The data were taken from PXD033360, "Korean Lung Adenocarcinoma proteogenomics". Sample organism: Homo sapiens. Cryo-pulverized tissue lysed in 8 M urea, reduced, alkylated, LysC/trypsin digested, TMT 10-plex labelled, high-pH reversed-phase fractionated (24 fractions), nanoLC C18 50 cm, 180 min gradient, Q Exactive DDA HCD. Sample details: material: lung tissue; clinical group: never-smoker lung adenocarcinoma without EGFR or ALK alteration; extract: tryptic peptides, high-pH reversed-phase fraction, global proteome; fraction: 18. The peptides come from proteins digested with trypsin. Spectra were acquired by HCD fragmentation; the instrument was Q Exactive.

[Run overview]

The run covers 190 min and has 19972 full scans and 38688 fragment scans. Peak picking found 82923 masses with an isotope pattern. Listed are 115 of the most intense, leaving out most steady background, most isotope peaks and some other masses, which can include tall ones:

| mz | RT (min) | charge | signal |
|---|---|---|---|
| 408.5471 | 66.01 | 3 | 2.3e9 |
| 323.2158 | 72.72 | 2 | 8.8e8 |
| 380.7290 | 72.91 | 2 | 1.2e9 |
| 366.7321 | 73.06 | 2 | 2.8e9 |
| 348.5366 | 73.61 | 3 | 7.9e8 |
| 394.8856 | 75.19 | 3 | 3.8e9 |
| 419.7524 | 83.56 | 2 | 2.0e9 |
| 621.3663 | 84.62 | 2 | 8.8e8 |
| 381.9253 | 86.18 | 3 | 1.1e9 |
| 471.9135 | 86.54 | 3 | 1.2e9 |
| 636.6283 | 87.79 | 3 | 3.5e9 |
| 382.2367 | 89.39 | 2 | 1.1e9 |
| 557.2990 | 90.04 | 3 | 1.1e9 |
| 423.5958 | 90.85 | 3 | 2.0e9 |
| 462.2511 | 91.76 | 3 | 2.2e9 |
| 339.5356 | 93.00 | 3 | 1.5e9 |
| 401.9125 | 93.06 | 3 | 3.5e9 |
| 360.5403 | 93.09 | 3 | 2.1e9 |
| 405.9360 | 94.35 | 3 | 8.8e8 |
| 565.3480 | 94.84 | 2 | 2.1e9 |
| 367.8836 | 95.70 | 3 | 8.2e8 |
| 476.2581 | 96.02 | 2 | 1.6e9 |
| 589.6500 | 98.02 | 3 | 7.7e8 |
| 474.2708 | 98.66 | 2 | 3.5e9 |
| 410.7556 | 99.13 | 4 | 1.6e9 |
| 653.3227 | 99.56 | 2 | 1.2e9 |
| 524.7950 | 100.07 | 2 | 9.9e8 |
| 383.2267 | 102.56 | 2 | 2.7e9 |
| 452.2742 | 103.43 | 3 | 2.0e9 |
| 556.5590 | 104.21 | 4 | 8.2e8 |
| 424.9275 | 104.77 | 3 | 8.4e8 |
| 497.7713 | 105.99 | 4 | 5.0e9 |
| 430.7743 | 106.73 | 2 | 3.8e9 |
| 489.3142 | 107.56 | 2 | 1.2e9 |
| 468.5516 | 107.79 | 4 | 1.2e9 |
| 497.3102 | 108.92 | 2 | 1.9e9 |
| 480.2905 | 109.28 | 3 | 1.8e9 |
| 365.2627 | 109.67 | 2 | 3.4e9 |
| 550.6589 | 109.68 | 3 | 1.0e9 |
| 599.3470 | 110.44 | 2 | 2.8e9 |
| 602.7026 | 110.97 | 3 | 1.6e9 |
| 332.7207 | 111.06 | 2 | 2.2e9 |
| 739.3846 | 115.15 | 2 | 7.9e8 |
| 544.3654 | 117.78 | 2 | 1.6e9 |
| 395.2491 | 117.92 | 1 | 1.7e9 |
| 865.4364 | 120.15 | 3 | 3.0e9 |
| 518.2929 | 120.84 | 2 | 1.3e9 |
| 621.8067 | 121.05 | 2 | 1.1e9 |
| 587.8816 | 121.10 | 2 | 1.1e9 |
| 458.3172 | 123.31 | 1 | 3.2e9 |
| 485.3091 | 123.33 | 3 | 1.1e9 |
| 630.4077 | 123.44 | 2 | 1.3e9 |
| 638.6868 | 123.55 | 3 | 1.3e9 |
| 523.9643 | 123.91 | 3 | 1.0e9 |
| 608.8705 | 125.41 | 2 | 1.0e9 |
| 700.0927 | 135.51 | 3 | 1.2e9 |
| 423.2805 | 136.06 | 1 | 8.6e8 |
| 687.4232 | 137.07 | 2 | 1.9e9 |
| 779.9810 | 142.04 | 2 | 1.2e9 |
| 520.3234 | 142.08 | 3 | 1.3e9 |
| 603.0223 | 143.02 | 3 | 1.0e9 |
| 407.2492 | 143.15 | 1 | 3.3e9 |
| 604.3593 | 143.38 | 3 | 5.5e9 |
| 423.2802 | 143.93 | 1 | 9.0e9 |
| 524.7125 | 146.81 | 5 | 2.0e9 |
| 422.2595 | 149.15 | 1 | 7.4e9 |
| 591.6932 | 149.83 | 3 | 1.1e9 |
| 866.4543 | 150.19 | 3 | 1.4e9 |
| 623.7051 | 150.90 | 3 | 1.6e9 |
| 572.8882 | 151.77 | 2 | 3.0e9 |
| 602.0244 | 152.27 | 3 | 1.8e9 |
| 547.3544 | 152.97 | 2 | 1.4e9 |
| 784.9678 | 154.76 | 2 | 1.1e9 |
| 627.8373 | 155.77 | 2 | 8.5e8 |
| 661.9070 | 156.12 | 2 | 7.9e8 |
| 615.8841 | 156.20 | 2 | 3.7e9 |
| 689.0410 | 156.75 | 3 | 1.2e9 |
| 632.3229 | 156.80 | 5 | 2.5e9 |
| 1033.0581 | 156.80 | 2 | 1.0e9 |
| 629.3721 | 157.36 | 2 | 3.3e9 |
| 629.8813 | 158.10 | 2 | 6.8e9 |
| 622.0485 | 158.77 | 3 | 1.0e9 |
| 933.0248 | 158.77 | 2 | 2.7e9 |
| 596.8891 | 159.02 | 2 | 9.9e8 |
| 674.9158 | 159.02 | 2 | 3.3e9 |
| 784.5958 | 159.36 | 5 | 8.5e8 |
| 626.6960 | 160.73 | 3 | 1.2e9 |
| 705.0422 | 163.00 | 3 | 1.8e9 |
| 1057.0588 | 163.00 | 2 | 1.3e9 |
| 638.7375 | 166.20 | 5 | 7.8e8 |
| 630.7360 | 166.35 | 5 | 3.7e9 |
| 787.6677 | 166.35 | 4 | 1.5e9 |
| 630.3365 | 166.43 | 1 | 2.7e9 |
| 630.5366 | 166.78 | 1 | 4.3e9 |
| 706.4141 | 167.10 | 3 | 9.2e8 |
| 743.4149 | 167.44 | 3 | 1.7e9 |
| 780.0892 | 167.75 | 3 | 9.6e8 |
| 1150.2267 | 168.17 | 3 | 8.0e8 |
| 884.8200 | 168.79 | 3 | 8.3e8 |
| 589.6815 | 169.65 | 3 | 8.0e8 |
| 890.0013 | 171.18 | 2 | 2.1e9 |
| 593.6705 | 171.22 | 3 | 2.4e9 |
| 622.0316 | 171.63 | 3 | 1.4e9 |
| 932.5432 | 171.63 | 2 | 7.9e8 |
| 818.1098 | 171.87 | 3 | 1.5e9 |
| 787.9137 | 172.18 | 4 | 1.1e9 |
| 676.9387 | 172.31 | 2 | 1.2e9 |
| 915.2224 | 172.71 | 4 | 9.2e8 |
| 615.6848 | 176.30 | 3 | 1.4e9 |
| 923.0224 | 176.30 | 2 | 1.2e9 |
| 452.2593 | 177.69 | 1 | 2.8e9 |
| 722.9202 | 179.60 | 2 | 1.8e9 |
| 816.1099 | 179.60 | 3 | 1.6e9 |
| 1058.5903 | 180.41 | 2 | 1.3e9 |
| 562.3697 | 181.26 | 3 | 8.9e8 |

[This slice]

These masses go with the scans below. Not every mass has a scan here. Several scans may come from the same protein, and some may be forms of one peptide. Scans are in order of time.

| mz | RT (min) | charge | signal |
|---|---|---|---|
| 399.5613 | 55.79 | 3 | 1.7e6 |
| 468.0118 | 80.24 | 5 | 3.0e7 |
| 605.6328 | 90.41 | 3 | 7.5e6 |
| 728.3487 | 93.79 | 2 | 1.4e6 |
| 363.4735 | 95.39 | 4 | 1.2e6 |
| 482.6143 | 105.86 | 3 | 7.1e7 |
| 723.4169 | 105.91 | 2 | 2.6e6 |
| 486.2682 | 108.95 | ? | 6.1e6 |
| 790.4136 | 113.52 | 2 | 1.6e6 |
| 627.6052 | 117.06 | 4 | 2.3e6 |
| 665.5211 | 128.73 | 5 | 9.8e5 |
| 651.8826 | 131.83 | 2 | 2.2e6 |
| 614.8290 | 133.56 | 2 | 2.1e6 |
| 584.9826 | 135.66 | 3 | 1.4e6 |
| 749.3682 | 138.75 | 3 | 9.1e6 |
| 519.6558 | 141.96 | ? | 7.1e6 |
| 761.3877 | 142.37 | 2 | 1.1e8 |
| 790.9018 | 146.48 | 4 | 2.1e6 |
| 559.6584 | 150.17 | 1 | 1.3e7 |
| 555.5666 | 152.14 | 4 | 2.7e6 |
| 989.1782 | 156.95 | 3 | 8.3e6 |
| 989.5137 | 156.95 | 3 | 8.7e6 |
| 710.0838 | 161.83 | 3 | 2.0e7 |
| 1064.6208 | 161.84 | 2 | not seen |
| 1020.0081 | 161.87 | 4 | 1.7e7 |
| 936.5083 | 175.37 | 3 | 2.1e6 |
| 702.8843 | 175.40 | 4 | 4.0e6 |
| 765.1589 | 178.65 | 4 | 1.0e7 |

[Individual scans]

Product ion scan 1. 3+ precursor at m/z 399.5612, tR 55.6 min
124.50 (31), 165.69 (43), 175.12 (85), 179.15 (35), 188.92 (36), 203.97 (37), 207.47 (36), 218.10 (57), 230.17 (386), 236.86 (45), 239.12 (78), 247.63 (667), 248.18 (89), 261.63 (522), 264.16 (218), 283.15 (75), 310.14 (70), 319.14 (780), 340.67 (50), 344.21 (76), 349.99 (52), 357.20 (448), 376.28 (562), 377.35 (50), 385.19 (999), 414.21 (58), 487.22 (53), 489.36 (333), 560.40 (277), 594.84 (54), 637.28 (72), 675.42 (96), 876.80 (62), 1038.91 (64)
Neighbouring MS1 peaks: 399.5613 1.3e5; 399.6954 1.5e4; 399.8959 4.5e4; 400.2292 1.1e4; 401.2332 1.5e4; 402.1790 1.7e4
Sequences that fit:
1) RGGGGHDALK[TMT6plex] [very strong]
Annotation: 376.28: y1 | 489.36: y2 | 560.40: y3 | 675.42: y4 | 385.19: b5 | 261.63: b6^2 | 637.28: b7 | 319.14: b7^2 | 310.14: b7-H2O^2 | 357.20: a5 | 230.17: tag ion

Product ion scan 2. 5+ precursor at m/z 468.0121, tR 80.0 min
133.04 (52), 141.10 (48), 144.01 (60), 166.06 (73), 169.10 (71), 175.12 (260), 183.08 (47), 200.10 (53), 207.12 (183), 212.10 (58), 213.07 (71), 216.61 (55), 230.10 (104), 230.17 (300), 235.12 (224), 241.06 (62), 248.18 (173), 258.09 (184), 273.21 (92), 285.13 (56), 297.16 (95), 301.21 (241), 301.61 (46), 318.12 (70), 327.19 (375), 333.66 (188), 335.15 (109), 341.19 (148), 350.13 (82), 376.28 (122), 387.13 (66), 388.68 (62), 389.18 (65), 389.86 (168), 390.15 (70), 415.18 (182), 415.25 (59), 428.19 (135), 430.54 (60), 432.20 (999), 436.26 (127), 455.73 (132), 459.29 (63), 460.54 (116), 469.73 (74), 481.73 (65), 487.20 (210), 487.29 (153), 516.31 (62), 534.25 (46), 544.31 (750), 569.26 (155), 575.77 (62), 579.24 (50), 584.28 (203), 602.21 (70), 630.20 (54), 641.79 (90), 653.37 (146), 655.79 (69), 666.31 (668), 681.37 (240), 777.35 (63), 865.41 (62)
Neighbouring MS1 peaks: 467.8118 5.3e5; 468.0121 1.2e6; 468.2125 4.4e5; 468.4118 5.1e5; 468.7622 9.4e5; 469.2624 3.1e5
Sequences that fit:
1) [TMT6plex]-AWGHPC[Carbamidomethyl]EM[Oxidation]C[Carbamidomethyl]PAQPHPC[Carbamidomethyl]R [strong]
Annotation: 175.12: y1 | 335.15: y2 | 432.20: y3 | 216.61: y3^2 | 569.26: y4 | 285.13: y4^2 | 666.31: y5 | 333.66: y5^2 | 865.41: y7 | 481.73: y8^2 | 301.21: b1 | 487.29: b2 | 544.31: b3 | 681.37: b4 | 341.19: b4^2 | 469.73: b6^2 | 534.25: b7^2 | 318.12: y2-NH3 | 415.18: y3-NH3 | 777.35: y6-NH3 | 389.18: y6-NH3^2 | 273.21: a1 | 459.29: a2 | 516.31: a3 | 653.37: a4 | 141.10: int PA-CO | 169.10: int PA | 200.10: int AQ | 207.12: int HP-CO | 230.10: int PC[Carbamidomethyl]-CO | 235.12: int HP | 258.09: int PC[Carbamidomethyl] | 297.16: int PAQ | 387.13: int PC[Carbamidomethyl]E | 133.04: immonium C(cam) | 230.17: tag ion

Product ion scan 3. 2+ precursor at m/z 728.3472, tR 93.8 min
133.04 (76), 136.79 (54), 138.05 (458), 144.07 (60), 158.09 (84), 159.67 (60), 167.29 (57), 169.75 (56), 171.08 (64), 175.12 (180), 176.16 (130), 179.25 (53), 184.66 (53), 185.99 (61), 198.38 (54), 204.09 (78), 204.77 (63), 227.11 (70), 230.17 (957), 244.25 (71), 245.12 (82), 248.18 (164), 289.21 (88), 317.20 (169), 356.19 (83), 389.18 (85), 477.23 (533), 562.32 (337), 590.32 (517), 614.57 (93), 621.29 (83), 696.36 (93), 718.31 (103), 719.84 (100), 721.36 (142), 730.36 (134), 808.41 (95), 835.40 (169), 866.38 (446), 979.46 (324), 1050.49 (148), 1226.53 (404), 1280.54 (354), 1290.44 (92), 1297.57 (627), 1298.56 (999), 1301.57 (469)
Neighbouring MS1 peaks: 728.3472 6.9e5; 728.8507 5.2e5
Sequences that fit:
1) [TMT6plex]-SC[Carbamidomethyl]IMNSGASGSR [very strong]
Annotation: 175.12: y1 | 621.29: y7 | 866.38: y9 | 317.20: b1 | 477.23: b2 | 590.32: b3 | 721.36: b4 | 835.40: b5 | 979.46: b7 | 1050.49: b8 | 158.09: y1-NH3 | 245.12: y2-NH3 | 389.18: y4-NH3 | 718.31: y8-NH3 | 289.21: a1 | 562.32: a3 | 133.04: immonium C(cam) | 230.17: tag ion

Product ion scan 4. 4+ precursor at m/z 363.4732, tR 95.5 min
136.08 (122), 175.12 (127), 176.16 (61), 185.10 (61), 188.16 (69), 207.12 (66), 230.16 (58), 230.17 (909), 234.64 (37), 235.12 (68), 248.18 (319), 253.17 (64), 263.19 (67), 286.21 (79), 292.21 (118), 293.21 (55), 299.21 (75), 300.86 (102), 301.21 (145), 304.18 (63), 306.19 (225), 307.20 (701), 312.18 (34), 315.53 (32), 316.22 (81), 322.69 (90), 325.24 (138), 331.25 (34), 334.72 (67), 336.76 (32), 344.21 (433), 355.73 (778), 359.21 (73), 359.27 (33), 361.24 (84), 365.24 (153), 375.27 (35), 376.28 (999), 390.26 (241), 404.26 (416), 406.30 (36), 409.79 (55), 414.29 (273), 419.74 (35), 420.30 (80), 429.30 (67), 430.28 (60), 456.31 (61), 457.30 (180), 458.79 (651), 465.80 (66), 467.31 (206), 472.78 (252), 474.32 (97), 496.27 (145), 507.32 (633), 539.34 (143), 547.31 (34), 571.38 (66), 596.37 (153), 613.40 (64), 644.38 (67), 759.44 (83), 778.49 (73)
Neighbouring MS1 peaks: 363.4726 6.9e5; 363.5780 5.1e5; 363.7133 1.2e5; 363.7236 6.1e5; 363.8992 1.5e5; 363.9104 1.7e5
Sequences that fit:
1) [TMT6plex]-NIRPPHMK[TMT6plex] [very strong]
Annotation: 376.28: y1 | 507.32: y2 | 644.38: y3 | 322.69: y3^2 | 419.74: y5^2 | 344.21: b1 | 457.30: b2 | 613.40: b3 | 307.20: b3^2 | 355.73: b4^2 | 404.26: b5^2 | 472.78: b6^2 | 315.53: b6^3 | 596.37: b3-NH3 | 316.22: a1 | 429.30: a2 | 207.12: int PH-CO | 235.12: int PH | 230.17: tag ion

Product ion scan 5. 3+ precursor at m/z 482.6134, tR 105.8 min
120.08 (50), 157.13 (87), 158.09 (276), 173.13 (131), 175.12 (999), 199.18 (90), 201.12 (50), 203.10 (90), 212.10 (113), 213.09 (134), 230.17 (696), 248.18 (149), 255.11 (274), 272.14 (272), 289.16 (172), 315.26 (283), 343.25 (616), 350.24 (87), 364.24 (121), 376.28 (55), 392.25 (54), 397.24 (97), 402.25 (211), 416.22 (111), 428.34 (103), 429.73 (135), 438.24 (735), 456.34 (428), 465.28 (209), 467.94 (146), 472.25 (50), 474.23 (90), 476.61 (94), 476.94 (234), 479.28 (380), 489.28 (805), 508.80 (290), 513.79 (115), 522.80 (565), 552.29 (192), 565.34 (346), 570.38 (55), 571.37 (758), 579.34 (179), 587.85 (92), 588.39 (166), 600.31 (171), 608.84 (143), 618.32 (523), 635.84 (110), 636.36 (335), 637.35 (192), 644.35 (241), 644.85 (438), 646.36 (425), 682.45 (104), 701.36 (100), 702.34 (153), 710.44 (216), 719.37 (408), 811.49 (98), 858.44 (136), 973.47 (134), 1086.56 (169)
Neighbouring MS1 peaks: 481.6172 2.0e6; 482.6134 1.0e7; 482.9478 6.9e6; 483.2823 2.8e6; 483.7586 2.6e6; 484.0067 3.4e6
Sequences that fit:
1) [TMT6plex]-LIDRTESLNR [very strong]
Annotation: 175.12: y1 | 289.16: y2 | 402.25: y3 | 489.28: y4 | 618.32: y5 | 719.37: y6 | 438.24: y7^2 | 552.29: y9^2 | 343.25: b1 | 456.34: b2 | 571.37: b3 | 364.24: b4^2 | 479.28: b6^2 | 522.80: b7^2 | 579.34: b8^2 | 636.36: b9^2 | 158.09: y1-NH3 | 272.14: y2-NH3 | 472.25: y4-NH3 | 600.31: y5-H2O | 701.36: y6-H2O | 702.34: y6-NH3 | 858.44: y7-NH3 | 429.73: y7-NH3^2 | 973.47: y8-NH3 | 1086.56: y9-NH3 | 710.44: b4-NH3 | 811.49: b5-NH3 | 513.79: b7-H2O^2 | 315.26: a1 | 428.34: a2 | 476.61: parent-H2O^3 | 476.94: parent-NH3^3 | 173.13: int SL-CO | 201.12: int SL | 474.23: int RTES | 230.17: tag ion

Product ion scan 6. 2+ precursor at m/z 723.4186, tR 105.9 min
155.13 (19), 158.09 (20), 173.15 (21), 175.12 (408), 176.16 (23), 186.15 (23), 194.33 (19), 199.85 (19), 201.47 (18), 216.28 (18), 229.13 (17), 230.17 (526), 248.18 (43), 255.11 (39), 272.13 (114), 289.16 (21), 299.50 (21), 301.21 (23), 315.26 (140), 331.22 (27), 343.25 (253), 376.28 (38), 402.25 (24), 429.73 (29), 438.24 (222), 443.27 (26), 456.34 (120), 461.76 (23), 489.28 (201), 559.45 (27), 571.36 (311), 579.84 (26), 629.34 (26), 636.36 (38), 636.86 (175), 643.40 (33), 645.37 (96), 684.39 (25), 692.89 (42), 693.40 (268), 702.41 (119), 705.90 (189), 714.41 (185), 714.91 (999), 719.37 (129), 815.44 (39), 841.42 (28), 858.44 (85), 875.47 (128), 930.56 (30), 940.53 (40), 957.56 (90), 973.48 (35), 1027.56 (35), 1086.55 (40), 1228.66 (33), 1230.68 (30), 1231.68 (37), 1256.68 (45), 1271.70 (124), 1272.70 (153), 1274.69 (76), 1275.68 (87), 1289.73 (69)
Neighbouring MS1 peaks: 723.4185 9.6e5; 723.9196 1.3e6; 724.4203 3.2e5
The same neutral mass as scan 5, at another charge and at about the same time. The peaks in common include scan 5's b3, b9^2, y1, y2, y3, y4, y6 and y7^2.
Sequences that fit:
1) [TMT6plex]-LIDRTESLNR [very strong]
Annotation: 175.12: y1 | 289.16: y2 | 402.25: y3 | 489.28: y4 | 719.37: y6 | 875.47: y7 | 438.24: y7^2 | 343.25: b1 | 456.34: b2 | 571.36: b3 | 957.56: b6 | 636.36: b9^2 | 158.09: y1-NH3 | 272.13: y2-NH3 | 858.44: y7-NH3 | 429.73: y7-NH3^2 | 973.48: y8-NH3 | 1086.55: y9-NH3 | 940.53: b6-NH3 | 1027.56: b7-NH3 | 315.26: a1 | 714.41: parent-H2O^2 | 714.91: parent-NH3^2 | 230.17: tag ion

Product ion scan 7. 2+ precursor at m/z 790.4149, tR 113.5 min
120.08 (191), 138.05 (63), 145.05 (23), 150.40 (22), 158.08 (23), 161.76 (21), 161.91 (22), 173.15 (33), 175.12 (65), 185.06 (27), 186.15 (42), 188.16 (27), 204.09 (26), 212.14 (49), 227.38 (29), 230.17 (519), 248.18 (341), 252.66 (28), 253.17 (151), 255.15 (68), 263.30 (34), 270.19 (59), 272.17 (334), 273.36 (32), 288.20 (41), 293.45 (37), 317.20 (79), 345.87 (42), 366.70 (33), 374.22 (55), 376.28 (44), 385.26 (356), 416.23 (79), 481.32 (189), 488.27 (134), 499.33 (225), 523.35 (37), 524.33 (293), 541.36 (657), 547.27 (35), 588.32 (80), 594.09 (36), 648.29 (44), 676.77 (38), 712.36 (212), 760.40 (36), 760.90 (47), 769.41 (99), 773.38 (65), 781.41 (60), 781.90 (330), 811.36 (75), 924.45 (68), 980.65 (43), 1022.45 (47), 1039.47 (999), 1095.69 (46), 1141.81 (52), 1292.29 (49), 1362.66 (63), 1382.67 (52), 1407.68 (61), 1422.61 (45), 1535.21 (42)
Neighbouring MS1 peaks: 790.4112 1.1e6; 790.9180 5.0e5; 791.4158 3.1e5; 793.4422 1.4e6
Sequences that fit:
1) [TMT6plex]-SGNC[Carbamidomethyl]YLDIRPR [very strong]
Annotation: 175.12: y1 | 272.17: y2 | 541.36: y4 | 317.20: b1 | 374.22: b2 | 488.27: b3 | 648.29: b4 | 811.36: b5 | 924.45: b6 | 1039.47: b7 | 255.15: y2-NH3 | 523.35: y4-H2O | 524.33: y4-NH3 | 1022.45: b7-NH3 | 781.41: parent-H2O^2 | 781.90: parent-NH3^2 | 270.19: int IR | 230.17: tag ion

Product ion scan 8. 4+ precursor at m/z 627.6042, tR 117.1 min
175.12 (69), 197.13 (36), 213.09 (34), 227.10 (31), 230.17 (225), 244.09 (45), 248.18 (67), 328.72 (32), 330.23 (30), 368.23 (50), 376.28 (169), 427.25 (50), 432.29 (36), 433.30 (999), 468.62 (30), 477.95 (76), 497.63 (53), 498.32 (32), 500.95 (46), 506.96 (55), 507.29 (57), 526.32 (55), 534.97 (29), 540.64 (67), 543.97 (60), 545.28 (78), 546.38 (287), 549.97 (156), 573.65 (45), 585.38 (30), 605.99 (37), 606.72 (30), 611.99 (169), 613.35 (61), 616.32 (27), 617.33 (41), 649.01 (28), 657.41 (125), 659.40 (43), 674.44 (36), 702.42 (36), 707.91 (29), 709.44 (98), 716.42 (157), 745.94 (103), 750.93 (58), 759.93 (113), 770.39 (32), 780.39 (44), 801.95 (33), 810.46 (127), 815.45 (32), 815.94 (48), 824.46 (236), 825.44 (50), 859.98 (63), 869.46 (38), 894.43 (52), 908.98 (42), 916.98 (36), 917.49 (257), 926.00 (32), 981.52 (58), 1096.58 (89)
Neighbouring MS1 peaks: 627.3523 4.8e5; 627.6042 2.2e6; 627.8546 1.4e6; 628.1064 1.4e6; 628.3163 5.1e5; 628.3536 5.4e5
Sequences that fit:
1) [TMT6plex]-RK[TMT6plex]PLFC[Carbamidomethyl]GNSEADQLGK[TMT6plex] [very strong]
Annotation: 376.28: y1 | 433.30: y2 | 546.38: y3 | 674.44: y4 | 659.40: b7^2 | 716.42: b8^2 | 477.95: b8^3 | 759.93: b9^2 | 506.96: b9^3 | 824.46: b10^2 | 549.97: b10^3 | 859.98: b11^2 | 573.65: b11^3 | 917.49: b12^2 | 611.99: b12^3 | 981.52: b13^2 | 657.41: y4-NH3 | 707.91: b8-NH3^2 | 750.93: b9-H2O^2 | 815.45: b10-H2O^2 | 815.94: b10-NH3^2 | 908.98: b12-NH3^2 | 244.09: int DQ | 230.17: tag ion | 507.29: b9^3 iso1

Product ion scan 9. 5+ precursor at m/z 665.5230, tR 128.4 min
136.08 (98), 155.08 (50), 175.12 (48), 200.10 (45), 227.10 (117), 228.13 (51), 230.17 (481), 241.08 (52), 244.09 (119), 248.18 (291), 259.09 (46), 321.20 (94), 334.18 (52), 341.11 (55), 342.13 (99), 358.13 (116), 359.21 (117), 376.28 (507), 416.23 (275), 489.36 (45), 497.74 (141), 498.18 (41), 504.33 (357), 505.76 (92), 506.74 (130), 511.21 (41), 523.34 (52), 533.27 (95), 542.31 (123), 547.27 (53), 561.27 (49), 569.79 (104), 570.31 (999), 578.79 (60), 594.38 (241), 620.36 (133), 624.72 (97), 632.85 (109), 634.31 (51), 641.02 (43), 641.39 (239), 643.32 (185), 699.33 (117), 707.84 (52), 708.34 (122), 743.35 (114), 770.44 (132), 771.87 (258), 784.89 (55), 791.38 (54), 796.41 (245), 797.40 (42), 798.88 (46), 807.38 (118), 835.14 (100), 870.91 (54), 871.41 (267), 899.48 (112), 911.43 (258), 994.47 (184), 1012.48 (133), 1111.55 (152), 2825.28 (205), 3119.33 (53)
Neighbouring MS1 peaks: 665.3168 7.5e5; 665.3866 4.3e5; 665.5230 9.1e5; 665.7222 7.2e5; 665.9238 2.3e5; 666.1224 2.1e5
Sequences that fit:
1) [TMT6plex]-EGPGPEDTVQDNLGAAGAEEEQEEHQK[TMT6plex] with an M+1 precursor [very strong]
Annotation: 376.28: y1 | 504.33: y2 | 641.39: y3 | 321.20: y3^2 | 770.44: y4 | 899.48: y5 | 578.79: y7^2 | 643.32: y8^2 | 707.84: y9^2 | 743.35: y10^2 | 771.87: y11^2 | 807.38: y12^2 | 871.41: y14^2 | 359.21: b1 | 416.23: b2 | 570.31: b4 | 796.41: b6 | 911.43: b7 | 1012.48: b8 | 1111.55: b9 | 505.76: y6-NH3^2 | 569.79: y7-H2O^2 | 634.31: y8-H2O^2 | 994.47: b8-H2O | 542.31: a4 | 155.08: int GP | 200.10: int GAA | 227.10: int PE | 228.13: int VQ | 241.08: int EE-H2O | 244.09: int QD | 259.09: int EE | 342.13: int PED | 358.13: int QDN | 230.17: tag ion | 708.34: y9^2 iso1

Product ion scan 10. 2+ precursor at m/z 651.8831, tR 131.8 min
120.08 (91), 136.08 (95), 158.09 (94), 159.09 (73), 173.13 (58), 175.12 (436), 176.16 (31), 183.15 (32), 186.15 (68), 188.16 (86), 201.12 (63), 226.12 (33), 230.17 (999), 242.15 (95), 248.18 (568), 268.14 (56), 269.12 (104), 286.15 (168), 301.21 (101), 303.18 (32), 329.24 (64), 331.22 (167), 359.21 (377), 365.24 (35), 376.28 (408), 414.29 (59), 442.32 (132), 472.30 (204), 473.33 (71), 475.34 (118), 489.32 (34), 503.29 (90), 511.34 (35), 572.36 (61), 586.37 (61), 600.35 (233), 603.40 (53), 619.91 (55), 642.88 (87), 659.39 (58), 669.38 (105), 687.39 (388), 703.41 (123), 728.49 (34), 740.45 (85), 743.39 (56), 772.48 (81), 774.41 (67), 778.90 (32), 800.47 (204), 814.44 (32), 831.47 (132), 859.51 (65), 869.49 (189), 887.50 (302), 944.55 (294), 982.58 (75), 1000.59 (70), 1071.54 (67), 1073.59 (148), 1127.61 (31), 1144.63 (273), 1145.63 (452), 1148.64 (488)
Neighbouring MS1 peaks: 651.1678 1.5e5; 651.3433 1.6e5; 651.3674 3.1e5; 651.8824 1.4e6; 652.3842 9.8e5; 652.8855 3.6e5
Sequences that fit:
1) [TMT6plex]-ELQSLSLQR [very strong]
Annotation: 175.12: y1 | 303.18: y2 | 503.29: y4 | 703.41: y6 | 831.47: y7 | 944.55: y8 | 359.21: b1 | 472.30: b2 | 600.35: b3 | 687.39: b4 | 800.47: b5 | 887.50: b6 | 1000.59: b7 | 158.09: y1-NH3 | 286.15: y2-NH3 | 814.44: y7-NH3 | 669.38: b4-H2O | 869.49: b6-H2O | 982.58: b7-H2O | 331.22: a1 | 572.36: a3 | 659.39: a4 | 772.48: a5 | 859.51: a6 | 642.88: parent-H2O^2 | 173.13: int SL-CO | 201.12: int SL | 242.15: int LQ | 230.17: tag ion

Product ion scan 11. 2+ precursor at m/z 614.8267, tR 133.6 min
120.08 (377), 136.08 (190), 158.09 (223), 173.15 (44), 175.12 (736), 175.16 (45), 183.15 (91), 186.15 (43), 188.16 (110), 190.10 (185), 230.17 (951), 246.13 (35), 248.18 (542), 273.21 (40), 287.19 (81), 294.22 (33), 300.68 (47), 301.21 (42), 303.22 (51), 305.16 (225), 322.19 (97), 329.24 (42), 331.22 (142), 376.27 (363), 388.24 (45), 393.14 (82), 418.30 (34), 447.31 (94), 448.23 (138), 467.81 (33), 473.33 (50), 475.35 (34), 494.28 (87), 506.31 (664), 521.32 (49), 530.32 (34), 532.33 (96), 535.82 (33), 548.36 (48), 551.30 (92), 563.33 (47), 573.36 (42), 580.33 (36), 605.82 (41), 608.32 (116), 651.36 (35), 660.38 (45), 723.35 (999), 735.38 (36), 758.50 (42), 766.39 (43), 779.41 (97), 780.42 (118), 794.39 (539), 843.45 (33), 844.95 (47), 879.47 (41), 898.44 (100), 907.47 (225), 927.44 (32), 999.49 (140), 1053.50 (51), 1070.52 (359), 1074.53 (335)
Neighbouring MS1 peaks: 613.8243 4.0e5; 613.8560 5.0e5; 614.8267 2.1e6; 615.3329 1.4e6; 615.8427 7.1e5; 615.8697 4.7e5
Sequences that fit:
1) [TMT6plex]-TYNDALFR [very strong]
Annotation: 175.12: y1 | 322.19: y2 | 506.31: y4 | 735.38: y6 | 898.44: y7 | 331.22: b1 | 494.28: b2 | 608.32: b3 | 723.35: b4 | 794.39: b5 | 907.47: b6 | 158.09: y1-NH3 | 305.16: y2-NH3 | 303.22: a1 | 580.33: a3 | 766.39: a5 | 879.47: a6 | 605.82: parent-H2O^2 | 393.14: int YND | 120.08: immonium F | 136.08: immonium Y | 230.17: tag ion

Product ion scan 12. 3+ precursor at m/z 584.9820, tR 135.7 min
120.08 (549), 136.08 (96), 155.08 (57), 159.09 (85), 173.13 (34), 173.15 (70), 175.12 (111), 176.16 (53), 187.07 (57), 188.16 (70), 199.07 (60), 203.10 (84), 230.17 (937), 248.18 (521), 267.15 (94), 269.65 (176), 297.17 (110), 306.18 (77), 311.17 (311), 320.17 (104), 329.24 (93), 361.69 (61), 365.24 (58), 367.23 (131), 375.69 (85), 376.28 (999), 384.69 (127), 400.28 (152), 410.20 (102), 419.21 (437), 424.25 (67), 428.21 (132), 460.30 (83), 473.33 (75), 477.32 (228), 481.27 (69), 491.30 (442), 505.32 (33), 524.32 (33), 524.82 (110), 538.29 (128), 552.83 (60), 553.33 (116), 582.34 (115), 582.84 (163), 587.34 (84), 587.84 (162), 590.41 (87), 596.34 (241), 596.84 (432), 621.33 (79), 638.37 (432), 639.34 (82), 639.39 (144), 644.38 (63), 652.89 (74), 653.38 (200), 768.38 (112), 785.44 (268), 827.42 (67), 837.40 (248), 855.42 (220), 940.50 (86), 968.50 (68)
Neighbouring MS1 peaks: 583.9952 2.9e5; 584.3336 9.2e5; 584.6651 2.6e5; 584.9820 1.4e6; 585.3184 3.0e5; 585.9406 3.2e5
Sequences that fit:
1) [TMT6plex]-HGGGTESLFFDK[TMT6plex] [very strong]
Annotation: 376.28: y1 | 491.30: y2 | 638.37: y3 | 785.44: y4 | 367.23: b1 | 424.25: b2 | 481.27: b3 | 538.29: b4 | 269.65: b4^2 | 639.34: b5 | 320.17: b5^2 | 768.38: b6 | 384.69: b6^2 | 855.42: b7 | 428.21: b7^2 | 968.50: b8 | 621.33: b5-H2O | 311.17: b5-H2O^2 | 375.69: b6-H2O^2 | 837.40: b7-H2O | 419.21: b7-H2O^2 | 827.42: a7 | 940.50: a8 | 120.08: immonium F | 230.17: tag ion

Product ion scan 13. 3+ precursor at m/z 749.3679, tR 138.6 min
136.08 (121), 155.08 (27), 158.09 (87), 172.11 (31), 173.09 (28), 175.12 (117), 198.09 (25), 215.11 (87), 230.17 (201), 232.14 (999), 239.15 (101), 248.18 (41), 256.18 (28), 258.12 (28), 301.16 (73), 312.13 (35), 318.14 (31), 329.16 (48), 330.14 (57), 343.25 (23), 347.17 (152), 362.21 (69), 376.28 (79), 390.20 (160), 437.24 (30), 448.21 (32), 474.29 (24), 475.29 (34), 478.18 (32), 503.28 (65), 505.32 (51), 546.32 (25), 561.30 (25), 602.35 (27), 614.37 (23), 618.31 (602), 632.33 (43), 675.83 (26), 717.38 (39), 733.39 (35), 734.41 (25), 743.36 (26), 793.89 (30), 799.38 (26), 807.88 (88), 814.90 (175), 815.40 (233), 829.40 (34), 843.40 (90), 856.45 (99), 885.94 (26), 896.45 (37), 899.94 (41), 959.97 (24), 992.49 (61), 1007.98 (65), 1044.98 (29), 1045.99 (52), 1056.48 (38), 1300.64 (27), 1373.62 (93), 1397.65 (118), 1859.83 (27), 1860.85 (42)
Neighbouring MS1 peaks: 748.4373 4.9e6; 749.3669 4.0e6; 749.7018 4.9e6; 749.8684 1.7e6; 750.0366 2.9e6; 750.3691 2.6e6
Sequences that fit:
1) [TMT6plex]-C[Carbamidomethyl]IDVRPGYC[Carbamidomethyl]YTALTN[Deamidated]GR [very strong]
Annotation: 175.12: y1 | 232.14: y2 | 347.17: y3 | 448.21: y4 | 561.30: y5 | 632.33: y6 | 733.39: y7 | 896.45: y8 | 1056.48: y9 | 1373.62: y12 | 814.90: y14^2 | 390.20: b1 | 503.28: b2 | 618.31: b3 | 717.38: b4 | 437.24: b5^2 | 675.83: b9^2 | 807.88: b11^2 | 843.40: b12^2 | 899.94: b13^2 | 1007.98: b15^2 | 158.09: y1-NH3 | 215.11: y2-NH3 | 329.16: y3-H2O | 330.14: y3-NH3 | 856.45: b5-NH3 | 799.38: b11-NH3^2 | 362.21: a1 | 475.29: a2 | 743.36: parent-H2O^3 | 155.08: int PG | 173.09: int TA | 256.18: int VR | 318.14: int PGY | 478.18: int PGYC[Carbamidomethyl] | 136.08: immonium Y | 230.17: tag ion | 815.40: y14^2 iso1

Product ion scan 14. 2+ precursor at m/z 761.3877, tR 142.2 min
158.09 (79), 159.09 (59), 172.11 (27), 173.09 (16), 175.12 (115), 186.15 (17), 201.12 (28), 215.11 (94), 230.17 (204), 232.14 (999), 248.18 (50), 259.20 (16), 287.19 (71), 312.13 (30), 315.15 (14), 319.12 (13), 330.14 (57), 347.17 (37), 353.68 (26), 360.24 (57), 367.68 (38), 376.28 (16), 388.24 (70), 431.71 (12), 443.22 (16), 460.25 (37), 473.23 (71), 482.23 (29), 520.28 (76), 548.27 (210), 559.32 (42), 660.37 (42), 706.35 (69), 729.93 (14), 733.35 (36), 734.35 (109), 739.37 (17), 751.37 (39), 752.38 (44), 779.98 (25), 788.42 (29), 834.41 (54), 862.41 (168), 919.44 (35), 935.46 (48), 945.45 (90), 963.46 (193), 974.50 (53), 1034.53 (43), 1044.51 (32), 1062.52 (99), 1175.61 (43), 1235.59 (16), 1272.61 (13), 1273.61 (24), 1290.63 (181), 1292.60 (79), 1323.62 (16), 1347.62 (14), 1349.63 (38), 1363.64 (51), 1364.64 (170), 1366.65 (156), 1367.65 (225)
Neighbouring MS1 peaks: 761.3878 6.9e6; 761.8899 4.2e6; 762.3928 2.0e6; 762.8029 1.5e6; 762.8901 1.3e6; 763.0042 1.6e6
Sequences that fit:
1) [TMT6plex]-GTC[Carbamidomethyl]WQTVIDGR [very strong]
Annotation: 175.12: y1 | 232.14: y2 | 347.17: y3 | 460.25: y4 | 559.32: y5 | 660.37: y6 | 788.42: y7 | 974.50: y8 | 1235.59: y10 | 287.19: b1 | 388.24: b2 | 548.27: b3 | 734.35: b4 | 862.41: b5 | 963.46: b6 | 1062.52: b7 | 1175.61: b8 | 1290.63: b9 | 158.09: y1-NH3 | 215.11: y2-NH3 | 330.14: y3-NH3 | 443.22: y4-NH3 | 945.45: b6-H2O | 1044.51: b7-H2O | 1272.61: b9-H2O | 1273.61: b9-NH3 | 259.20: a1 | 360.24: a2 | 520.28: a3 | 706.35: a4 | 834.41: a5 | 935.46: a6 | 1034.53: a7 | 752.38: parent-H2O^2 | 201.12: int TV | 315.15: int WQ | 159.09: immonium W | 230.17: tag ion

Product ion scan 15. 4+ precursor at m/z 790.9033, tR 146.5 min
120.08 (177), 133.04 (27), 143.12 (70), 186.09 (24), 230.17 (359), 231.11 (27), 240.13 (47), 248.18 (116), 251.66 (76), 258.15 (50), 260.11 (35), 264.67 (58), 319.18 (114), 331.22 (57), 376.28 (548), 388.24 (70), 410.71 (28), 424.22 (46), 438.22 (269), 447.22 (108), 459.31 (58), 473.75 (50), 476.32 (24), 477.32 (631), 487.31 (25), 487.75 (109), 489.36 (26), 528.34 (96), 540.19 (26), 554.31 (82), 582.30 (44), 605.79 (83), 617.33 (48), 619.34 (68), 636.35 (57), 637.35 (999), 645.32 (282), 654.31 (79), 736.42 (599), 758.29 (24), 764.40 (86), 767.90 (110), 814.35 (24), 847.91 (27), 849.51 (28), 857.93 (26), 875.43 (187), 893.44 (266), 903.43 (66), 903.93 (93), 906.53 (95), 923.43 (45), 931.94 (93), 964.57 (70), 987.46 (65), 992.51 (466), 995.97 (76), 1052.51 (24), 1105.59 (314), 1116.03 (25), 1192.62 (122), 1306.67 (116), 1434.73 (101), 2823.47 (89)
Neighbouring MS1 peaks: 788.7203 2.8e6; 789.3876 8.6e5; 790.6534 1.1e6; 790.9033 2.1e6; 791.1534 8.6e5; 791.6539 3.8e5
Sequences that fit:
1) [TMT6plex]-TGPC[Carbamidomethyl]FTVISNQM[Oxidation]C[Carbamidomethyl]QGQLSGIVC[Carbamidomethyl]TK[TMT6plex] [strong]
Annotation: 376.28: y1 | 477.32: y2 | 637.35: y3 | 319.18: y3^2 | 736.42: y4 | 849.51: y5 | 906.53: y6 | 331.22: b1 | 388.24: b2 | 645.32: b4 | 893.44: b6 | 992.51: b7 | 1105.59: b8 | 1192.62: b9 | 1306.67: b10 | 1434.73: b11 | 459.31: y2-H2O | 619.34: y3-H2O | 875.43: b6-H2O | 617.33: a4 | 186.09: int QG | 240.13: int LSG-H2O | 258.15: int LSG | 260.11: int VC[Carbamidomethyl] | 120.08: immonium F | 133.04: immonium C(cam) | 230.17: tag ion

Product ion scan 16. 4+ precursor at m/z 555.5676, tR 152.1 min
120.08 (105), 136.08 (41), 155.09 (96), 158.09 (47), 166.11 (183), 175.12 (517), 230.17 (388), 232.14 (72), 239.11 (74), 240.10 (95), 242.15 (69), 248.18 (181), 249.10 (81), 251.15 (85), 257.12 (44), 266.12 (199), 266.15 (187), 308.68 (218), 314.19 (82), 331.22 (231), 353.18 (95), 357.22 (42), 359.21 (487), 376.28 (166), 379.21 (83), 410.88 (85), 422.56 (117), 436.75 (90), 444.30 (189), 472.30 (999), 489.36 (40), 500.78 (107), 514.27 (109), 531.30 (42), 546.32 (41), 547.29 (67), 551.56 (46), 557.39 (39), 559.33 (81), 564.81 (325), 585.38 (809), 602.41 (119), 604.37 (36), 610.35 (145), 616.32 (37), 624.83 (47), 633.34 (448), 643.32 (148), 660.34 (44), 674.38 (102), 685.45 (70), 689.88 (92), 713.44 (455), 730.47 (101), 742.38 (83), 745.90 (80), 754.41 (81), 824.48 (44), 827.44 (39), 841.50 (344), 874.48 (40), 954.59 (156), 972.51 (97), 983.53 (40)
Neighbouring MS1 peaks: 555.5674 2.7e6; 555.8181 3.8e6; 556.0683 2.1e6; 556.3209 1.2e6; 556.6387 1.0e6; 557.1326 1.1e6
Sequences that fit:
1) [TMT6plex]-EILQQLHQQLVEAERR [very strong]
Annotation: 175.12: y1 | 331.22: y2 | 166.11: y2^2 | 531.30: y4 | 266.15: y4^2 | 660.34: y5 | 436.75: y7^2 | 500.78: y8^2 | 564.81: y9^2 | 633.34: y10^2 | 422.56: y10^3 | 689.88: y11^2 | 874.48: y14^2 | 359.21: b1 | 472.30: b2 | 585.38: b3 | 713.44: b4 | 841.50: b5 | 954.59: b6 | 546.32: b7^2 | 610.35: b8^2 | 674.38: b9^2 | 158.09: y1-NH3 | 314.19: y2-NH3 | 514.27: y4-NH3 | 643.32: y5-NH3 | 742.38: y6-NH3 | 983.53: y8-NH3 | 624.83: y10-NH3^2 | 824.48: b5-NH3 | 444.30: a2 | 557.39: a3 | 685.45: a4 | 242.15: int LQ | 251.15: int LH | 257.12: int QQ | 266.12: int HQ | 379.21: int QLH | 230.17: tag ion

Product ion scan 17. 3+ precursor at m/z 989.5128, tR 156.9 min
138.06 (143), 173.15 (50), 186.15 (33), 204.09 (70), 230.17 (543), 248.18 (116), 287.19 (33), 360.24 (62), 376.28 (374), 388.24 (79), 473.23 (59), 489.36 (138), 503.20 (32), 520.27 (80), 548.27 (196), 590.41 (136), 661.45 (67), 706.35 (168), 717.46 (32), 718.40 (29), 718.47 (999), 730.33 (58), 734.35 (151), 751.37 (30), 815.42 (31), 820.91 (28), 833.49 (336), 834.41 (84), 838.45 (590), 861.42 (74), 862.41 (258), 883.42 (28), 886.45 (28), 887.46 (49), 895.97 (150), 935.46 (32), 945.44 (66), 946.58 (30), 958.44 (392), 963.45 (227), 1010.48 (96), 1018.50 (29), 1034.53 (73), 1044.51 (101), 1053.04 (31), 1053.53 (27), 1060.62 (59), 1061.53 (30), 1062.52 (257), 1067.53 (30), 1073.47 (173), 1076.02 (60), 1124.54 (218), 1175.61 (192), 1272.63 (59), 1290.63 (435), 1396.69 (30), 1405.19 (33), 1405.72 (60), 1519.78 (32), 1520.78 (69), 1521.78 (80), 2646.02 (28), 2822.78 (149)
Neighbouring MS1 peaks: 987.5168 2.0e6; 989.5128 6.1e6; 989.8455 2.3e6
Sequences that fit:
1) [TMT6plex]-GTC[Carbamidomethyl]WQTVIDGRC[Carbamidomethyl]EININ[Deamidated]GATLK[TMT6plex] with an M+1 precursor [strong]
Annotation: 376.28: y1 | 489.36: y2 | 590.41: y3 | 661.45: y4 | 718.47: y5 | 833.49: y6 | 946.58: y7 | 1060.62: y8 | 838.45: y13^2 | 895.97: y14^2 | 287.19: b1 | 388.24: b2 | 548.27: b3 | 734.35: b4 | 862.41: b5 | 963.45: b6 | 1062.52: b7 | 1175.61: b8 | 1290.63: b9 | 1010.48: b15^2 | 1124.54: b17^2 | 945.44: b6-H2O | 1044.51: b7-H2O | 1272.63: b9-H2O | 360.24: a2 | 520.27: a3 | 706.35: a4 | 834.41: a5 | 935.46: a6 | 1034.53: a7 | 503.20: int GRC[Carbamidomethyl]E | 230.17: tag ion

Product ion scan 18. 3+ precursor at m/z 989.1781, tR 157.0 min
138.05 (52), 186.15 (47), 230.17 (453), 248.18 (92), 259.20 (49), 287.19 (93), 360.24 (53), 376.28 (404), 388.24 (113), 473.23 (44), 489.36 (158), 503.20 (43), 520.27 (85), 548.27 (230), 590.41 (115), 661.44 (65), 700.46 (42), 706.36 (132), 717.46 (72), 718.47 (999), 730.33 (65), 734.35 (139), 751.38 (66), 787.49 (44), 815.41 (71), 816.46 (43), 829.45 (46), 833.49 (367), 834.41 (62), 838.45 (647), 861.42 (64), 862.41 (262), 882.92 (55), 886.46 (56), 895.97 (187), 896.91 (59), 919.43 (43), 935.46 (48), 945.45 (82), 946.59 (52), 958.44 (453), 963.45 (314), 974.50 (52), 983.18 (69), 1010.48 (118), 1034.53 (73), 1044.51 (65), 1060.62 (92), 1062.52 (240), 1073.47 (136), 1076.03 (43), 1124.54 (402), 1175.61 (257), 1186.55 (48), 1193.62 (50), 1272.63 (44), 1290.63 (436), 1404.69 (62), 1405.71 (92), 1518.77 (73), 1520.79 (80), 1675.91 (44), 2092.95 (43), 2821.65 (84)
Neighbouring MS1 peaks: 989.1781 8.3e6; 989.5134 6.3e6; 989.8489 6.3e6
Compared with scan 14, this peptide measures about 1443.75 Da heavier. Shared peaks include that scan's b2, b3, b4, b5, b6, b7, b8 and b9. Shifted by that mass: scan 14's y2 to 1675.91 (y13 here).
Sequences that fit:
1) [TMT6plex]-GTC[Carbamidomethyl]WQTVIDGRC[Carbamidomethyl]EININ[Deamidated]GATLK[TMT6plex] [very strong]
Annotation: 376.28: y1 | 489.36: y2 | 590.41: y3 | 661.44: y4 | 718.47: y5 | 833.49: y6 | 946.59: y7 | 1060.62: y8 | 1675.91: y13 | 838.45: y13^2 | 895.97: y14^2 | 287.19: b1 | 388.24: b2 | 548.27: b3 | 734.35: b4 | 862.41: b5 | 963.45: b6 | 1062.52: b7 | 1175.61: b8 | 1290.63: b9 | 896.91: b13^2 | 1010.48: b15^2 | 1124.54: b17^2 | 700.46: y5-H2O | 816.46: y6-NH3 | 829.45: y13-H2O^2 | 945.45: b6-H2O | 1044.51: b7-H2O | 1272.63: b9-H2O | 259.20: a1 | 360.24: a2 | 520.27: a3 | 706.36: a4 | 834.41: a5 | 935.46: a6 | 1034.53: a7 | 983.18: parent-H2O^3 | 503.20: int GRC[Carbamidomethyl]E | 230.17: tag ion

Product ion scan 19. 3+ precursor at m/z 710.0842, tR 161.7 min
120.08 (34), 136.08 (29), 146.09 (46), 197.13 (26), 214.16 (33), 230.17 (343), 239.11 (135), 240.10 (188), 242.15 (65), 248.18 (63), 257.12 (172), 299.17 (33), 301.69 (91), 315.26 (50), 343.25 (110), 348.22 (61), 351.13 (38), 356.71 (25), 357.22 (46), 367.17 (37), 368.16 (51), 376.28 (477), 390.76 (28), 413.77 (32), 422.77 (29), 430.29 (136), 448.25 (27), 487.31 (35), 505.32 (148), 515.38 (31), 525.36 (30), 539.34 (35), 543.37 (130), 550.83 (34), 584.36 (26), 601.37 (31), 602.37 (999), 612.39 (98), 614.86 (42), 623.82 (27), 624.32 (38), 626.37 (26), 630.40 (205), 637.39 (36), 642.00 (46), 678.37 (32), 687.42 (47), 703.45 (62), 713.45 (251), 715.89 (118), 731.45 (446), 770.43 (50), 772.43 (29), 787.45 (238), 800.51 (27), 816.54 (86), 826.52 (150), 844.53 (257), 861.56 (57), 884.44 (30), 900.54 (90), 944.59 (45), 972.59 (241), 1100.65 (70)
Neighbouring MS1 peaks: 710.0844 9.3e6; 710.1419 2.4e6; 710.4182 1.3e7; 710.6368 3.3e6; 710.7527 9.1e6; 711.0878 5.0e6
Sequences that fit:
1) [TMT6plex]-ISLSTLQQQLGQPEK[TMT6plex] [very strong]
Annotation: 376.28: y1 | 505.32: y2 | 602.37: y3 | 301.69: y3^2 | 787.45: y5 | 900.54: y6 | 343.25: b1 | 430.29: b2 | 543.37: b3 | 630.40: b4 | 731.45: b5 | 844.53: b6 | 972.59: b7 | 1100.65: b8 | 487.31: y2-H2O | 584.36: y3-H2O | 356.71: y4-H2O^2 | 770.43: y5-NH3 | 525.36: b3-H2O | 612.39: b4-H2O | 713.45: b5-H2O | 826.52: b6-H2O | 315.26: a1 | 515.38: a3 | 703.45: a5 | 816.54: a6 | 944.59: a7 | 214.16: int LQ-CO | 242.15: int LQ | 257.12: int QQ | 299.17: int QLG | 230.17: tag ion

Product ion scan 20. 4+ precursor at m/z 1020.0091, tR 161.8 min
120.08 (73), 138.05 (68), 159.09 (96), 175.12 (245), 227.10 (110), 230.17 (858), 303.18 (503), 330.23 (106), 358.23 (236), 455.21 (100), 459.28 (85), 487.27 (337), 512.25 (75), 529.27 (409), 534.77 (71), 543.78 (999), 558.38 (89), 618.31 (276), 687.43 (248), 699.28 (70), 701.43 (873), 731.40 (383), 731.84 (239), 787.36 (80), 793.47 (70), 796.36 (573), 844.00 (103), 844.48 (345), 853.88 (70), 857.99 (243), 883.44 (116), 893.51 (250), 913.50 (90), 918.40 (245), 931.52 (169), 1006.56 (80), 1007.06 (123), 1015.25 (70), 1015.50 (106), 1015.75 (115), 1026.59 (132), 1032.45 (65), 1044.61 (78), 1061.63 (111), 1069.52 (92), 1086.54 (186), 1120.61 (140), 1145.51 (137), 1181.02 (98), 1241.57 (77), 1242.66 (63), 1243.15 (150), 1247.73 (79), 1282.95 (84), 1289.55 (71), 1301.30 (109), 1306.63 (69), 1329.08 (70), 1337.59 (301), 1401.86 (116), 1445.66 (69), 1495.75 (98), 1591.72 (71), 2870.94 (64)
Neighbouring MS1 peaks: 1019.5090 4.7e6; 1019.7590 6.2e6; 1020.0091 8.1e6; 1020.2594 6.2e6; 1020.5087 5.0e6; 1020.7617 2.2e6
Sequences that fit:
1) [TMT6plex]-QEMLLSLK[TMT6plex]PSEAPELDEDEGFGDWSQRPEQR with an M+2 precursor [very strong]
Annotation: 175.12: y1 | 303.18: y2 | 529.27: y4 | 1086.54: y8 | 543.78: y8^2 | 731.84: y12^2 | 1591.72: y13 | 796.36: y13^2 | 853.88: y14^2 | 918.40: y15^2 | 1032.45: y17^2 | 1145.51: y19^2 | 1181.02: y20^2 | 1337.59: y23^2 | 358.23: b1 | 487.27: b2 | 618.31: b3 | 731.40: b4 | 844.48: b5 | 931.52: b6 | 1401.86: b8 | 701.43: b8^2 | 793.47: b10^2 | 857.99: b11^2 | 893.51: b12^2 | 1006.56: b14^2 | 1120.61: b16^2 | 1242.66: b18^2 | 512.25: y4-NH3 | 883.44: y7-NH3 | 1069.52: y8-NH3 | 534.77: y8-H2O^2 | 1241.57: y10-NH3 | 1445.66: y12-NH3 | 787.36: y13-H2O^2 | 1329.08: y23-NH3^2 | 913.50: b6-H2O | 1026.59: b7-H2O | 330.23: a1 | 459.28: a2 | 1015.25: parent-NH3^4 | 227.10: int PE | 455.21: int PELD | 558.38: int SLK[TMT6plex] | 699.28: int PELDED | 120.08: immonium F | 159.09: immonium W | 230.17: tag ion | 1007.06: b14^2 iso1 | 1015.50: parent-NH3^4 iso1 | 1015.75: parent-NH3^4 iso2 | 1243.15: b18^2 iso1

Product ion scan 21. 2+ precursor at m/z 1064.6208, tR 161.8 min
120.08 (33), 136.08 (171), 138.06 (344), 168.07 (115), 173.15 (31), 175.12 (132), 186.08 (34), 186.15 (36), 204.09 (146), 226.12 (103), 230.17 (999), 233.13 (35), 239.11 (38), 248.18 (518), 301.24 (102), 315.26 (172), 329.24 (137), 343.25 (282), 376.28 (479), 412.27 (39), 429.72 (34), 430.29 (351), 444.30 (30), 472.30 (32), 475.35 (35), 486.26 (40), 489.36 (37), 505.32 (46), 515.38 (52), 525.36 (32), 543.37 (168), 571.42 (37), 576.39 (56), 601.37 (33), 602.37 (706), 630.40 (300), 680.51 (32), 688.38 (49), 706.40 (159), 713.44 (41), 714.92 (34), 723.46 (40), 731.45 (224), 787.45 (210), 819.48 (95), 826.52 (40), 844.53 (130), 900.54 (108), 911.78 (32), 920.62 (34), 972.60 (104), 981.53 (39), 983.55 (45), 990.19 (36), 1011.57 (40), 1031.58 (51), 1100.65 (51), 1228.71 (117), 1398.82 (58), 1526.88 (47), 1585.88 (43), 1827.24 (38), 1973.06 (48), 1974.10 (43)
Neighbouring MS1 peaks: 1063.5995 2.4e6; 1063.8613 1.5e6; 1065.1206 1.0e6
Same neutral mass as scan 19, at another charge and at about the same time. Recurring here: scan 19's b6, b7, b8, y1, y2, y3, y5 and y6.
Sequences that fit:
1) [TMT6plex]-ISLSTLQQQLGQPEK[TMT6plex] [very strong]
Annotation: 376.28: y1 | 505.32: y2 | 602.37: y3 | 787.45: y5 | 900.54: y6 | 1585.88: y12 | 343.25: b1 | 430.29: b2 | 543.37: b3 | 630.40: b4 | 731.45: b5 | 844.53: b6 | 972.60: b7 | 1100.65: b8 | 1228.71: b9 | 1398.82: b11 | 1526.88: b12 | 1011.57: y7-NH3 | 412.27: b2-H2O | 525.36: b3-H2O | 713.44: b5-H2O | 826.52: b6-H2O | 315.26: a1 | 515.38: a3 | 226.12: int QP | 230.17: tag ion

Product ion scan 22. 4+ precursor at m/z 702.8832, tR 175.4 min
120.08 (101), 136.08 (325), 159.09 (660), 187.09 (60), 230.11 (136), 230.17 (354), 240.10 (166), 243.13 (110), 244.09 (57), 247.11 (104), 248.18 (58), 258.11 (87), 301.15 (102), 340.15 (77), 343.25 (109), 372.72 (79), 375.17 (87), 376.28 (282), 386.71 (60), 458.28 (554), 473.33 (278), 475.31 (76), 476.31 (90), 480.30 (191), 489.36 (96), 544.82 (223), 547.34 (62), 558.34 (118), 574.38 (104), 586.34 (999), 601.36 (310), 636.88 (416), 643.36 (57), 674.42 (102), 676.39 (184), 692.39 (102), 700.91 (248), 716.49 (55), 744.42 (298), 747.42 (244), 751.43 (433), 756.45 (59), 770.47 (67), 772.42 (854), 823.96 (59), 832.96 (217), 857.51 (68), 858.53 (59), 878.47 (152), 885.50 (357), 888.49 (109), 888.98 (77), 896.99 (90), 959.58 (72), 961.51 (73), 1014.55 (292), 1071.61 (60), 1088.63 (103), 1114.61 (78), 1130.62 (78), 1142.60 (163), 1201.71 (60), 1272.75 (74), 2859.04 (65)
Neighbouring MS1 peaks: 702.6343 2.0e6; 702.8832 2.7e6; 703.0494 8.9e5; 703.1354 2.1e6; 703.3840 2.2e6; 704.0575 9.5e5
Sequences that fit:
1) [TMT6plex]-IDQWLEQYTQAIETAGRTPK[TMT6plex] with an M+2 precursor [very strong]
Annotation: 376.28: y1 | 473.33: y2 | 574.38: y3 | 858.53: y6 | 959.58: y7 | 480.30: y7^2 | 1088.63: y8 | 544.82: y8^2 | 1201.71: y9 | 601.36: y9^2 | 1272.75: y10 | 636.88: y10^2 | 700.91: y11^2 | 751.43: y12^2 | 832.96: y13^2 | 896.99: y14^2 | 961.51: y15^2 | 343.25: b1 | 458.28: b2 | 586.34: b3 | 772.42: b4 | 885.50: b5 | 1014.55: b6 | 1142.60: b7 | 770.47: y5-NH3 | 1071.61: y8-NH3 | 692.39: y11-NH3^2 | 823.96: y13-H2O^2 | 558.34: a3 | 744.42: a4 | 857.51: a5 | 1114.61: a7 | 230.11: int TQ | 240.10: int EQ-H2O | 243.13: int LE | 244.09: int DQ | 258.11: int EQ | 301.15: int TQA | 136.08: immonium Y | 159.09: immonium W | 230.17: tag ion

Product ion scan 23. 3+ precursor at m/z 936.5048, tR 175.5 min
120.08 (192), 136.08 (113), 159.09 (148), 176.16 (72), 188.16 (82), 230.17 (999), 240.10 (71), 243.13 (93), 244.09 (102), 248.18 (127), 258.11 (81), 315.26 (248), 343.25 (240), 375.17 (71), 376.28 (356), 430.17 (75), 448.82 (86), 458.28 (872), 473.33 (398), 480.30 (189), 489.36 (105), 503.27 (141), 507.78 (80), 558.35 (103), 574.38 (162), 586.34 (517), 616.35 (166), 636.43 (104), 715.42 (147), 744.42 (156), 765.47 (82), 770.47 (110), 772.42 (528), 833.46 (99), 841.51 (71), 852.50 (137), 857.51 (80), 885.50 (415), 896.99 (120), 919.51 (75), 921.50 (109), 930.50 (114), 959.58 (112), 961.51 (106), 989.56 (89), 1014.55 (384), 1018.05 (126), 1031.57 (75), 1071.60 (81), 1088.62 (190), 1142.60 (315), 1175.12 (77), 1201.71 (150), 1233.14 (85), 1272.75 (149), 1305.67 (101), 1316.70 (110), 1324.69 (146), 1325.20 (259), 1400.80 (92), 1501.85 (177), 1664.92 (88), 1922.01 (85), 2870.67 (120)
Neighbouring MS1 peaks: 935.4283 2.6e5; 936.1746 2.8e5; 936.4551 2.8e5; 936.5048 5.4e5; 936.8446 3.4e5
Sequences that fit:
1) [TMT6plex]-IDQWLEQYTQAIETAGRTPK[TMT6plex] with an M+1 precursor [strong]
Annotation: 376.28: y1 | 473.33: y2 | 574.38: y3 | 959.58: y7 | 480.30: y7^2 | 1088.62: y8 | 1201.71: y9 | 1272.75: y10 | 1400.80: y11 | 1501.85: y12 | 1664.92: y13 | 896.99: y14^2 | 1922.01: y15 | 961.51: y15^2 | 1018.05: y16^2 | 1175.12: y18^2 | 343.25: b1 | 458.28: b2 | 586.34: b3 | 772.42: b4 | 885.50: b5 | 1014.55: b6 | 1142.60: b7 | 1305.67: b8 | 770.47: y5-NH3 | 841.51: y6-NH3 | 1071.60: y8-NH3 | 315.26: a1 | 558.35: a3 | 744.42: a4 | 857.51: a5 | 930.50: parent-NH3^3 | 240.10: int EQ-H2O | 243.13: int LE | 244.09: int DQ | 258.11: int EQ | 430.17: int DQW | 136.08: immonium Y | 159.09: immonium W | 230.17: tag ion

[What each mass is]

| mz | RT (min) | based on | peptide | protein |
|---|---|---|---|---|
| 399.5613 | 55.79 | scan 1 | RGGGGHDALK[TMT6plex] | FBN1 |
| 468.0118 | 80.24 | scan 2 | [TMT6plex]-AWGHPC[Carbamidomethyl]EM[Oxidation]C[Carbamidomethyl]PAQPHPC[Carbamidomethyl]R | FBN1 |
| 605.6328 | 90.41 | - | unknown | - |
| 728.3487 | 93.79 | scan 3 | [TMT6plex]-SC[Carbamidomethyl]IMNSGASGSR | ADAM9 |
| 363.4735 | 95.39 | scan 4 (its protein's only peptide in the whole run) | [TMT6plex]-NIRPPHMK[TMT6plex] | CES2 (rests on one peptide) |
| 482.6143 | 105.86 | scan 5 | [TMT6plex]-LIDRTESLNR | LSP1 |
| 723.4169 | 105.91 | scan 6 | [TMT6plex]-LIDRTESLNR | LSP1 |
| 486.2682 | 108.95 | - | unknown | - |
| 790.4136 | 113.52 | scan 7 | [TMT6plex]-SGNC[Carbamidomethyl]YLDIRPR | FBN1 |
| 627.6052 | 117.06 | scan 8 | [TMT6plex]-RK[TMT6plex]PLFC[Carbamidomethyl]GNSEADQLGK[TMT6plex] | CDK4 |
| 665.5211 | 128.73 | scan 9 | [TMT6plex]-EGPGPEDTVQDNLGAAGAEEEQEEHQK[TMT6plex] with an M+1 precursor | LSP1 |
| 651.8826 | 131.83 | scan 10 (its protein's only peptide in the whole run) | [TMT6plex]-ELQSLSLQR | DMAC2 (or a close relative) (rests on one peptide) |
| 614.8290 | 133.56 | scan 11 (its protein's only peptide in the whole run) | [TMT6plex]-TYNDALFR | CLDND1 (rests on one peptide) |
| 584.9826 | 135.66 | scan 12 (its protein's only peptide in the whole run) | [TMT6plex]-HGGGTESLFFDK[TMT6plex] | SIN3A (rests on one peptide) |
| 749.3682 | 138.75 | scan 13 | [TMT6plex]-C[Carbamidomethyl]IDVRPGYC[Carbamidomethyl]YTALTN[Deamidated]GR | FBN1 |
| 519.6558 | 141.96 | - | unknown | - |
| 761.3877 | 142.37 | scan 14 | [TMT6plex]-GTC[Carbamidomethyl]WQTVIDGR | FBN1 |
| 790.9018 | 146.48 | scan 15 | [TMT6plex]-TGPC[Carbamidomethyl]FTVISNQM[Oxidation]C[Carbamidomethyl]QGQLSGIVC[Carbamidomethyl]TK[TMT6plex] | FBN1 |
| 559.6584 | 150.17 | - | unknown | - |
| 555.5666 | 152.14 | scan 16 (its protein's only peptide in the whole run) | [TMT6plex]-EILQQLHQQLVEAERR | ARMC9 (rests on one peptide) |
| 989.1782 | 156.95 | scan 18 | [TMT6plex]-GTC[Carbamidomethyl]WQTVIDGRC[Carbamidomethyl]EININ[Deamidated]GATLK[TMT6plex] | FBN1 |
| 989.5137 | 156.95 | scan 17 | [TMT6plex]-GTC[Carbamidomethyl]WQTVIDGRC[Carbamidomethyl]EININ[Deamidated]GATLK[TMT6plex] with an M+1 precursor | FBN1 |
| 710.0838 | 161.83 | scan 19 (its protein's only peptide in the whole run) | [TMT6plex]-ISLSTLQQQLGQPEK[TMT6plex] | GTF3C3 (rests on one peptide) |
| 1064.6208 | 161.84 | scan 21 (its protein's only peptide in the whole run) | [TMT6plex]-ISLSTLQQQLGQPEK[TMT6plex] | GTF3C3 (rests on one peptide) |
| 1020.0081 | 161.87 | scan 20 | [TMT6plex]-QEMLLSLK[TMT6plex]PSEAPELDEDEGFGDWSQRPEQR with an M+2 precursor | LSP1 |
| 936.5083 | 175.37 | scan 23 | [TMT6plex]-IDQWLEQYTQAIETAGRTPK[TMT6plex] with an M+1 precursor | LSP1 |
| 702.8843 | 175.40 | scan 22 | [TMT6plex]-IDQWLEQYTQAIETAGRTPK[TMT6plex] with an M+2 precursor | LSP1 |
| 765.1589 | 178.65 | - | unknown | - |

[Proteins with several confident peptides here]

- Scans 1, 2, 7, 13, 14, 15, 17 and 18: 7 peptides of Fibrillin-1 (FBN1, P35555). These scans cover residues 45-54, 183-206, 216-232, 328-344, 851-872 and 1531-1541 of its 2871 residues.
- Scans 5, 6, 9, 20, 22 and 23: 4 peptides of Lymphocyte-specific protein 1 (LSP1, P33241). These scans cover residues 61-91, 143-169, 198-207 and 227-246 of its 339 residues.